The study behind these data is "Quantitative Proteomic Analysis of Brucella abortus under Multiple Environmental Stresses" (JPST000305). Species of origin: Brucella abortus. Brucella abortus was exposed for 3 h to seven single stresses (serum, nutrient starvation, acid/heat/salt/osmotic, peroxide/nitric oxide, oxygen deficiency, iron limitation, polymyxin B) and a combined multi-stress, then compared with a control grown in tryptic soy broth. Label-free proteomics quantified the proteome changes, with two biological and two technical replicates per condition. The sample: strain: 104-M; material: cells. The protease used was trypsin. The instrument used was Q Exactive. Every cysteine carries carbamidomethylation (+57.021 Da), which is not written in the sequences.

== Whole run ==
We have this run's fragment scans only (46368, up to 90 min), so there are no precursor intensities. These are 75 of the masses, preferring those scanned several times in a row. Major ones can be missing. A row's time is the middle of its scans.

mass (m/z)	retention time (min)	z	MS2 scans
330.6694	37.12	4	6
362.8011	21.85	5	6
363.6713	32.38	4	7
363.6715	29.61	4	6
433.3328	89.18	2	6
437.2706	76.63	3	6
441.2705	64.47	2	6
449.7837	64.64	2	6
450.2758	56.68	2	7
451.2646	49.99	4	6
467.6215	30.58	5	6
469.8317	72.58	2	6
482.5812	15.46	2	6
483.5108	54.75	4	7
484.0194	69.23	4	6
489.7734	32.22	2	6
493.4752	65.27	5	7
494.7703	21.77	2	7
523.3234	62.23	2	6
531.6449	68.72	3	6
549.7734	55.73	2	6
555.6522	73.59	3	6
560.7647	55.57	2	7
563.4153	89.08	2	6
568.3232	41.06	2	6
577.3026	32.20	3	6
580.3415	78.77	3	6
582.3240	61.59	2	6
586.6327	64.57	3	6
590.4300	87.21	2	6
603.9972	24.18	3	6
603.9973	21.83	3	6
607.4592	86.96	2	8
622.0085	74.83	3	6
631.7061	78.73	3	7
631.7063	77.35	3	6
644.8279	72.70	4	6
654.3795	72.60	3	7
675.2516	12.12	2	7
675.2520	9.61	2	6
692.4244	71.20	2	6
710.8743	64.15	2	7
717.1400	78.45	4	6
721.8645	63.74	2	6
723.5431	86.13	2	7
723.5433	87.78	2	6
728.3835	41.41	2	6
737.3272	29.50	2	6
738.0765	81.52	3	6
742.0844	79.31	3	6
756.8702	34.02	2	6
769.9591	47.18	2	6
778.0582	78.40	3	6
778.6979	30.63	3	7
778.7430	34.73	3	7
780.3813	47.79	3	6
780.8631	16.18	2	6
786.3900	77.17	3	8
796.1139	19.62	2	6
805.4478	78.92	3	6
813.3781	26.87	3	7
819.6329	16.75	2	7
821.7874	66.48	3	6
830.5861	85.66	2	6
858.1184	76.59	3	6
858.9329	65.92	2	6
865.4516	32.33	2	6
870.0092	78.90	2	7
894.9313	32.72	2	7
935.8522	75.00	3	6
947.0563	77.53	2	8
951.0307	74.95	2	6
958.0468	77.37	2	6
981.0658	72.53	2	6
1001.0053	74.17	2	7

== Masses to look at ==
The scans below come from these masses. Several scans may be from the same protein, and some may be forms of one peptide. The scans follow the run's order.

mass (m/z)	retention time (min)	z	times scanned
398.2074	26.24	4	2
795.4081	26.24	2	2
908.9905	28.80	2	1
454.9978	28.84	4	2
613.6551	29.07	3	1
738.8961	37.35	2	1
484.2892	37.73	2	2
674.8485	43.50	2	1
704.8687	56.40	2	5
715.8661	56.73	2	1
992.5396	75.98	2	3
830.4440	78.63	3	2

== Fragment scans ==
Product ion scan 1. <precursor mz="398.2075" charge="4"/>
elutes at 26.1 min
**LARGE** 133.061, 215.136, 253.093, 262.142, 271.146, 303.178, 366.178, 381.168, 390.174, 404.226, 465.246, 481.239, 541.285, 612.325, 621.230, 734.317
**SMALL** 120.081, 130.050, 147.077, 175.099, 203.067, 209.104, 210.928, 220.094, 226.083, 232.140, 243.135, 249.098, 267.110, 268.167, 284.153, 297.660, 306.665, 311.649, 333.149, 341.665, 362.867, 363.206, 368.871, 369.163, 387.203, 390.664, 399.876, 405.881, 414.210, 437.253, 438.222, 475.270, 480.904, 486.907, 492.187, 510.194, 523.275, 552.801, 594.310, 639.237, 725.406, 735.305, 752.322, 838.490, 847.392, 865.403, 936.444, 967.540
Sequences that fit:
1. LENEHEIIAHTAGR - 0.99
From: Translation initiation factor IF-1 (infA, P0C108)
Fragment ions:
209.104 → int(AH)
215.136 → a(2)
232.140 → y(2)
243.135 → b(2)
249.098 → int(EH-H2O)
262.142 → y(5)-H2O++
267.110 → int(EH)
271.146 → y(5)++
297.660 → y(6)-H2O++
303.178 → y(3)
306.665 → y(6)++
363.206 → y(7)++
368.871 → y(10)+++
387.203 → y(4)-NH3
404.226 → y(4)
475.270 → y(9)-H2O++
481.239 → b(8)-NH3++
510.194 → int(ENEH)
523.275 → y(5)-H2O
541.285 → y(5)
552.801 → y(10)++
594.310 → y(6)-H2O
612.325 → y(6)
725.406 → y(7)
734.317 → b(6)-H2O
735.305 → b(6)-NH3
752.322 → b(6)
838.490 → y(8)
847.392 → b(7)-H2O
865.403 → b(7)
967.540 → y(9)

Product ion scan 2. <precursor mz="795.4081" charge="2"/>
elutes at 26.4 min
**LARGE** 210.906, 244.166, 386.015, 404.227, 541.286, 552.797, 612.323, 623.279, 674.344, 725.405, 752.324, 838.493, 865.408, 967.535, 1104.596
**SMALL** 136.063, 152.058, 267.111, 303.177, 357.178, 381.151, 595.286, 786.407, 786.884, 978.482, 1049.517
Same neutral mass as scan 1, in a different charge state and at about the same time. Shared peaks include that scan's y(3), y(4), y(5), y(6), y(7), y(8), y(9) and y(10)++.
Sequences that fit:
1. LENEHEIIAHTAGR - 0.99
From: Translation initiation factor IF-1 (infA, P0C108)
Fragment ions:
267.111 → int(EH)
303.177 → y(3)
357.178 → b(3)
381.151 → int(NEH)
404.227 → y(4)
541.286 → y(5)
552.797 → y(10)++
595.286 → a(5)
612.323 → y(6)
623.279 → b(5)
674.344 → y(12)++
725.405 → y(7)
752.324 → b(6)
786.407 → prec-H2O++
838.493 → y(8)
865.408 → b(7)
967.535 → y(9)
978.482 → b(8)
1104.596 → y(10)

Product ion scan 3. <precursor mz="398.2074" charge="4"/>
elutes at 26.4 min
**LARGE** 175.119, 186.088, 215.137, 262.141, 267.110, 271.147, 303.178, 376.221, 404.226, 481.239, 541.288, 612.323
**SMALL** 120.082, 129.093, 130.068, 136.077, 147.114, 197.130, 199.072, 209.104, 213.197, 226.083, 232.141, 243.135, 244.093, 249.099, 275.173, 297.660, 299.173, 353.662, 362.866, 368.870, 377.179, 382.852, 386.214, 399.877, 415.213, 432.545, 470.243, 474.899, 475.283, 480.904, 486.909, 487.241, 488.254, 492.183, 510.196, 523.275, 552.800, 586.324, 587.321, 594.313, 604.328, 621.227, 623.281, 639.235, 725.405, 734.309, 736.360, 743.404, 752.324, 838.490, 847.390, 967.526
Same precursor as scan 1 and at about the same time. The peaks in common include scan 1's y(5), y(5)++, y(6), y(7), y(8), y(9), y(10)++ and y(10)+++.
Sequences that fit:
1. LENEHEIIAHTAGR - 0.99
From: Translation initiation factor IF-1 (infA, P0C108)
Fragment ions:
175.119 → y(1)
209.104 → int(AH)
215.137 → a(2)
226.083 → int(EN-H2O)
232.141 → y(2)
243.135 → b(2)
244.093 → int(EN)
249.099 → int(EH-H2O)
262.141 → y(5)-H2O++
267.110 → int(EH)
271.147 → y(5)++
297.660 → y(6)-H2O++
303.178 → y(3)
368.870 → y(10)+++
386.214 → y(4)-H2O
404.226 → y(4)
481.239 → b(8)-NH3++
510.196 → int(ENEH)
523.275 → y(5)-H2O
541.288 → y(5)
552.800 → y(10)++
594.313 → y(6)-H2O
612.323 → y(6)
623.281 → b(5)
725.405 → y(7)
734.309 → b(6)-H2O
752.324 → b(6)
838.490 → y(8)
847.390 → b(7)-H2O
967.526 → y(9)

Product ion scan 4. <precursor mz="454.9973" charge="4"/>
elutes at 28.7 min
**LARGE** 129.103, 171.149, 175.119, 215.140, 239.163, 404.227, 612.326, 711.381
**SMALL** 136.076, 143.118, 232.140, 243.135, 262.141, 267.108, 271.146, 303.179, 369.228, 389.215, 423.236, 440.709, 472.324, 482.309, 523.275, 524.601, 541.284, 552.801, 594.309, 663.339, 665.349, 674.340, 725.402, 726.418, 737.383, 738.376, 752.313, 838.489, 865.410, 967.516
Compared with scan 2, the neutral mass is about 227.16 Da heavier. The peaks in common include scan 2's y(4), y(5), y(6), y(7), y(8), y(9), y(10)++ and y(12)++.
Sequences that fit:
1. VKLENEHEIIAHTAGR - 0.98
From: Translation initiation factor IF-1 (infA, P0C108)
Fragment ions:
175.119 → y(1)
215.140 → int(LE-CO)
232.140 → y(2)
243.135 → int(LE)
262.141 → y(5)-H2O++
267.108 → int(EH)
271.146 → y(5)++
303.179 → y(3)
404.227 → y(4)
423.236 → int(IAHT)
523.275 → y(5)-H2O
541.284 → y(5)
552.801 → y(10)++
594.309 → y(6)-H2O
612.326 → y(6)
665.349 → y(12)-H2O++
674.340 → y(12)++
725.402 → y(7)
838.489 → y(8)
967.516 → y(9)

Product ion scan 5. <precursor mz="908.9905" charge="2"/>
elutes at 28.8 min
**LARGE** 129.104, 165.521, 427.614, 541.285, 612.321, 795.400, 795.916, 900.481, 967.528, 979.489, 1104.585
The same neutral mass as scan 4, in a different charge state and at about the same time. The peaks in common include that scan's y(5), y(6) and y(9).
Sequences that fit:
1. VKLENEHEIIAHTAGR - 0.90
From: Translation initiation factor IF-1 (infA, P0C108)
Fragment ions:
541.285 → y(5)
612.321 → y(6)
795.400 → y(14)++
900.481 → prec-NH3++
967.528 → y(9)
979.489 → b(8)
1104.585 → y(10)

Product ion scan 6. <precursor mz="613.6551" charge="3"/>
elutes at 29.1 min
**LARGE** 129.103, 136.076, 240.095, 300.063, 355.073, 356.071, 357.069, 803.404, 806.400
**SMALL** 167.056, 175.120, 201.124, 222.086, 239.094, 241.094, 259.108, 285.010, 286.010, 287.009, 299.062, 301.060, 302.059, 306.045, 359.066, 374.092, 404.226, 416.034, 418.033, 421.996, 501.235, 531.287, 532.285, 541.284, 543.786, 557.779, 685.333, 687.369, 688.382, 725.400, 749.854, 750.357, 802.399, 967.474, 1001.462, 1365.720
Relative to scan 5, the neutral mass is about 21.98 Da heavier. The peaks in common include that scan's y(5). Moved by the same mass, divided by the ion's charge: scan 5's b(8) to 1001.462, y(14)++ to 806.400.
Sequences that fit:
1. VKLENEHEIIAHTAGR + a sodium ion in place of a proton (+21.982 Da) (site open) - 0.90
From: Translation initiation factor IF-1 (infA, P0C108)
Fragment ions:
175.120 → y(1)
404.226 → y(4)
501.235 → b(8)++
541.284 → y(5)
543.786 → y(10)-H2O++
557.779 → b(9)++
685.333 → y(12)++
725.400 → y(7)
749.854 → y(13)++
750.357 → y(13)++ M+1
806.400 → y(14)++
1001.462 → b(8)

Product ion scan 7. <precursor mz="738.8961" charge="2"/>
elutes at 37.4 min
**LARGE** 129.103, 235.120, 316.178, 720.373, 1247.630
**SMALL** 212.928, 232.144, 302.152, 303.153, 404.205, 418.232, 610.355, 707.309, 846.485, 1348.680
Sequences that fit:
1. KTASGADYLAINPR - 0.60
From: Hypothetical glutathione S-transferase (BruAb2_0232, Q579L4), if the peptide is right
Fragment ions:
846.485 → y(7)
1247.630 → y(12)
1348.680 → y(13)

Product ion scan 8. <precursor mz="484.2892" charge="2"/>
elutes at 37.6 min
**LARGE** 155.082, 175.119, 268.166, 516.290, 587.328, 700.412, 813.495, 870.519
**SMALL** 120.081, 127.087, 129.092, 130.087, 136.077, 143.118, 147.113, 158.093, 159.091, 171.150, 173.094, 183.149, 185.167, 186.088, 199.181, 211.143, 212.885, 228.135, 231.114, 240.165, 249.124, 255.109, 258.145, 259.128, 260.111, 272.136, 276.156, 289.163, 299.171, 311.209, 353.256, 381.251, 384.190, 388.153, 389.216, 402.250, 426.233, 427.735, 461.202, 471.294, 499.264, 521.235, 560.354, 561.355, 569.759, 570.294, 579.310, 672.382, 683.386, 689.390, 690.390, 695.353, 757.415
Sequences that fit:
1. PGIIANINR - 0.99
From: Hypothetical glutathione S-transferase (BruAb2_0232, Q579L4)
Fragment ions:
127.087 → a(2)
155.082 → b(2)
158.093 → y(1)-NH3
175.119 → y(1)
186.088 → int(AN)
228.135 → int(NI)
268.166 → b(3)
272.136 → y(2)-NH3
289.163 → y(2)
299.171 → int(IAN)
353.256 → a(4)
381.251 → b(4)
402.250 → y(3)
499.264 → y(4)-NH3
516.290 → y(4)
587.328 → y(5)
683.386 → y(6)-NH3
700.412 → y(6)
813.495 → y(7)
870.519 → y(8)

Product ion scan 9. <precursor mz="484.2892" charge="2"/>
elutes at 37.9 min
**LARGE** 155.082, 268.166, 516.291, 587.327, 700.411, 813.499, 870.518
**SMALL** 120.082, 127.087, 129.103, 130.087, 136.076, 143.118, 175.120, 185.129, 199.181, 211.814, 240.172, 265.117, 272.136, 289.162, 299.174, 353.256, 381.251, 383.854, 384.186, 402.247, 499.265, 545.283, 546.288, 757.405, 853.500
Same precursor as scan 8 and at about the same time. The peaks in common include that scan's y(1), y(2), y(3), y(4), y(5), y(6), y(7) and y(8).
Sequences that fit:
1. PGIIANINR - 0.99
From: Hypothetical glutathione S-transferase (BruAb2_0232, Q579L4)
Fragment ions:
127.087 → a(2)
155.082 → b(2)
175.120 → y(1)
185.129 → int(IA)
240.172 → a(3)
268.166 → b(3)
272.136 → y(2)-NH3
289.162 → y(2)
299.174 → int(IAN)
353.256 → a(4)
381.251 → b(4)
402.247 → y(3)
499.265 → y(4)-NH3
516.291 → y(4)
587.327 → y(5)
700.411 → y(6)
813.499 → y(7)
870.518 → y(8)

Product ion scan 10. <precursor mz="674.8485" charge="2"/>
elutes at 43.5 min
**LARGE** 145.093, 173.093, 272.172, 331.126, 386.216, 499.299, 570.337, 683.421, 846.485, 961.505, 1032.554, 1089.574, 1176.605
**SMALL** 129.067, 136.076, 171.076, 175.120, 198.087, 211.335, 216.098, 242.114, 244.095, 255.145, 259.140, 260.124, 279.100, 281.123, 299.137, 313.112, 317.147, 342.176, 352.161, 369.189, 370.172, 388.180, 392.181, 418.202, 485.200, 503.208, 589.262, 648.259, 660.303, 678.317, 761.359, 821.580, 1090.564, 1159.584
Sequences that fit:
1. TASGADYLAINPR - 0.99
From: Hypothetical glutathione S-transferase (BruAb2_0232, Q579L4)
Fragment ions:
129.067 → int(GA)
136.076 → immonium Y
173.093 → b(2)
175.120 → y(1)
198.087 → int(ASG-H2O)
216.098 → int(ASG)
242.114 → b(3)-H2O
244.095 → int(GAD)
255.145 → y(2)-NH3
260.124 → b(3)
272.172 → y(2)
279.100 → int(DY)
299.137 → b(4)-H2O
317.147 → b(4)
331.126 → int(SGAD)
369.189 → y(3)-NH3
370.172 → b(5)-H2O
386.216 → y(3)
388.180 → b(5)
392.181 → int(DYL)
485.200 → b(6)-H2O
499.299 → y(4)
503.208 → b(6)
570.337 → y(5)
648.259 → b(7)-H2O
683.421 → y(6)
846.485 → y(7)
961.505 → y(8)
1032.554 → y(9)
1089.574 → y(10)
1159.584 → y(11)-NH3
1176.605 → y(11)

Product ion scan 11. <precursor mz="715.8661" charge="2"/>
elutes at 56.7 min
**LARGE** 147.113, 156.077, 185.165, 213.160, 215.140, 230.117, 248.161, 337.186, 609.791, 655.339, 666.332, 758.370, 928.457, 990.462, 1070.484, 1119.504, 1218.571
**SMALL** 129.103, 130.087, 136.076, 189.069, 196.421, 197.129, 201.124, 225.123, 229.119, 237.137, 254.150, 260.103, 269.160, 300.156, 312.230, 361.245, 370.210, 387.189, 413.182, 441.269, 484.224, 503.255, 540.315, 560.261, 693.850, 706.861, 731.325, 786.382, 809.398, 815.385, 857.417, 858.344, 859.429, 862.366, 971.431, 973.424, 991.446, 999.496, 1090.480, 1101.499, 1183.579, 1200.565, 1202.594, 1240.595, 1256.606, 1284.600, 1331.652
Sequences that fit:
1. VLVEMTPYDLTK plus a sodium ion in place of a proton (+21.982 Da), site not determined - 0.90
From: Translation initiation factor IF-1 (infA, P0C108)
Fragment ions:
129.103 → y(1)-H2O
130.087 → y(1)-NH3
136.076 → immonium Y
147.113 → y(1)
185.165 → a(2)
197.129 → int(LT-H2O)
201.124 → int(VE-CO)
213.160 → b(2)
215.140 → int(LT)
229.119 → int(VE)
248.161 → y(2)
312.230 → b(3)
361.245 → y(3)
441.269 → b(4)
560.261 → y(9)++
609.791 → y(10)++
666.332 → y(11)++
706.861 → prec-H2O++
758.370 → y(6)
859.429 → y(7)
973.424 → y(8)-NH3
990.462 → y(8)
1070.484 → b(9)
1101.499 → y(9)-H2O
1119.504 → y(9)
1183.579 → b(10)
1200.565 → y(10)-H2O
1218.571 → y(10)
1331.652 → y(11)

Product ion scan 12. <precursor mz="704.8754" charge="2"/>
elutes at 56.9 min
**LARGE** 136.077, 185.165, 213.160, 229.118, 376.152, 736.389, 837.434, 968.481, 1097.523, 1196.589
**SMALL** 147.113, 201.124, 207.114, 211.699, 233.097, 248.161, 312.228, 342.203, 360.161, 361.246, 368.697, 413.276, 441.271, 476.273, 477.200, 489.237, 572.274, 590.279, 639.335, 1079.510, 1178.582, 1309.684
Relative to scan 11, the neutral mass is about 21.98 Da lighter. The peaks in common include that scan's b(2), b(3), b(4), y(1), y(2) and y(3). Shifted by that mass: scan 11's y(6) to 736.389, y(7) to 837.434, y(8) to 968.481, y(9) to 1097.523, y(10) to 1196.589.
Sequences that fit:
1. VLVEMTPYDLTK - 0.99
From: Translation initiation factor IF-1 (infA, P0C108)
Fragment ions:
136.077 → immonium Y
147.113 → y(1)
185.165 → a(2)
201.124 → int(VE-CO)
213.160 → b(2)
229.118 → int(VE)
233.097 → int(MT)
248.161 → y(2)
312.228 → b(3)
342.203 → int(LVE)
360.161 → int(VEM)
361.246 → y(3)
368.697 → y(6)++
376.152 → int(PYD)
413.276 → a(4)
441.271 → b(4)
476.273 → y(4)
477.200 → int(TPYD)
489.237 → int(PYDL)
639.335 → y(5)
736.389 → y(6)
837.434 → y(7)
968.481 → y(8)
1079.510 → y(9)-H2O
1097.523 → y(9)
1178.582 → y(10)-H2O
1196.589 → y(10)
1309.684 → y(11)

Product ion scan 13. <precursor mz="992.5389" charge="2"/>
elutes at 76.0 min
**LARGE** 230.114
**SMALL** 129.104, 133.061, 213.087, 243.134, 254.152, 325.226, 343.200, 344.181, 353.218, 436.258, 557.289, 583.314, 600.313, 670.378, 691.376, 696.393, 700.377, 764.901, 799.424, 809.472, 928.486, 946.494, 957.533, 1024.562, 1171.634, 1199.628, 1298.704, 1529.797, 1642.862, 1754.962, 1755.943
Sequences that fit:
1. AKEEVLEFPGVVTELLPN - 0.99
From: Translation initiation factor IF-1 (infA, P0C108)
Fragment ions:
133.061 → y(1)
213.087 → y(2)-NH3
230.114 → y(2)
243.134 → int(LE)
254.152 → int(PGV)
343.200 → y(3)
344.181 → int(TEL)
353.218 → int(PGVV)
557.289 → b(5)
583.314 → int(PGVVTE)
600.313 → b(11)++
670.378 → b(6)
691.376 → b(13)-H2O++
700.377 → b(13)++
764.901 → b(14)++
799.424 → b(7)
928.486 → b(8)-H2O
946.494 → b(8)
1171.634 → a(11)
1199.628 → b(11)
1298.704 → b(12)
1754.962 → b(16)

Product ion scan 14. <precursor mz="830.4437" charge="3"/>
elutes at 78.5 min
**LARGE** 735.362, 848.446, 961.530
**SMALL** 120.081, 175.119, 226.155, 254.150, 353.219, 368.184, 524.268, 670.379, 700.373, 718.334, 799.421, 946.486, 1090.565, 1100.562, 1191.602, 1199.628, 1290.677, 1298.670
Against scan 13, the neutral mass is about 505.25 Da heavier. Recurring here: that scan's b(6), b(7), b(8), b(11) and b(13)++. Moved by the same mass: that scan's y(2) to 735.362 (y(6) here), y(3) to 848.446 (y(7) here).
Sequences that fit:
1. AKEEVLEFPGVVTELLPNAMFR - 0.99
From: Translation initiation factor IF-1 (infA, P0C108)
Fragment ions:
120.081 → immonium F
175.119 → y(1)
254.150 → int(PGV)
353.219 → int(PGVV)
368.184 → y(6)++
524.268 → y(4)
670.379 → b(6)
700.373 → b(13)++
718.334 → y(6)-NH3
735.362 → y(6)
799.421 → b(7)
848.446 → y(7)
946.486 → b(8)
961.530 → y(8)
1090.565 → y(9)
1100.562 → b(10)
1191.602 → y(10)
1199.628 → b(11)
1290.677 → y(11)

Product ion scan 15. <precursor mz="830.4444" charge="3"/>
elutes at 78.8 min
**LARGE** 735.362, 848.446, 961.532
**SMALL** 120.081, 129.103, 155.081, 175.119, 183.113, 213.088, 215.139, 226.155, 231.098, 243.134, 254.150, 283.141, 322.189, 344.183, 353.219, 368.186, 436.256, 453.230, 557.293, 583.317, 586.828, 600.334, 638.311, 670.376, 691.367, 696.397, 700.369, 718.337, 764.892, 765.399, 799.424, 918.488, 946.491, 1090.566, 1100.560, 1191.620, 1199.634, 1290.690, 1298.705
Same precursor as scan 14 and at about the same time. Recurring here: scan 14's y(1), y(6), y(6)++, y(7), y(8), y(9), y(10) and y(11).
Sequences that fit:
1. AKEEVLEFPGVVTELLPNAMFR - 0.99
From: Translation initiation factor IF-1 (infA, P0C108)
Fragment ions:
120.081 → immonium F
155.081 → int(PG)
175.119 → y(1)
183.113 → b(2)-NH3
213.088 → int(TE-H2O)
215.139 → int(LE-CO)
231.098 → int(TE)
243.134 → int(LE)
254.150 → int(PGV)
283.141 → int(PNA)
322.189 → y(2)
344.183 → int(TEL)
353.219 → int(PGVV)
368.186 → y(6)++
453.230 → y(3)
557.293 → b(5)
638.311 → y(5)
670.376 → b(6)
691.367 → b(13)-H2O++
700.369 → b(13)++
718.337 → y(6)-NH3
735.362 → y(6)
764.892 → b(14)++
765.399 → b(14)++ M+1
799.424 → b(7)
848.446 → y(7)
918.488 → a(8)
946.491 → b(8)
961.532 → y(8)
1090.566 → y(9)
1100.560 → b(10)
1191.620 → y(10)
1199.634 → b(11)
1290.690 → y(11)
1298.705 → b(12)

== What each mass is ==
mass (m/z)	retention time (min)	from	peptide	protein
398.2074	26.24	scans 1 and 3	LENEHEIIAHTAGR	infA
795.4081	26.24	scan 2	LENEHEIIAHTAGR	infA
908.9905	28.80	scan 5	VKLENEHEIIAHTAGR	infA
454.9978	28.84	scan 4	VKLENEHEIIAHTAGR	infA
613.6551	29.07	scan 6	VKLENEHEIIAHTAGR, carrying a sodium ion in place of a proton (+21.982 Da) at an undetermined site	infA
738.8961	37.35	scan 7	KTASGADYLAINPR (uncertain)	Hypothetical glutathione S-transferase (Q579L4), if the peptide is right
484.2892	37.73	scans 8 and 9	PGIIANINR	Hypothetical glutathione S-transferase (Q579L4)
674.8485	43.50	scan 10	TASGADYLAINPR	Hypothetical glutathione S-transferase (Q579L4)
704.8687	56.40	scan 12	VLVEMTPYDLTK	infA
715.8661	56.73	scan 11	VLVEMTPYDLTK plus a sodium ion in place of a proton (+21.982 Da), site not determined	infA
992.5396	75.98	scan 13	AKEEVLEFPGVVTELLPN	infA
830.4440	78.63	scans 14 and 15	AKEEVLEFPGVVTELLPNAMFR	infA

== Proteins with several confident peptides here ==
- Scans 1, 2, 3, 4, 5, 6, 11, 12, 13, 14 and 15: 5 peptides of Translation initiation factor IF-1 (infA, P0C108). These scans cover residues 2-39 and 53-64 of its 72 residues.
- Scans 8, 9 and 10: 2 peptides of Hypothetical glutathione S-transferase (BruAb2_0232, Q579L4). These scans cover residues 37-49 and 122-130 of its 201 residues. Scan 7 may belong here too.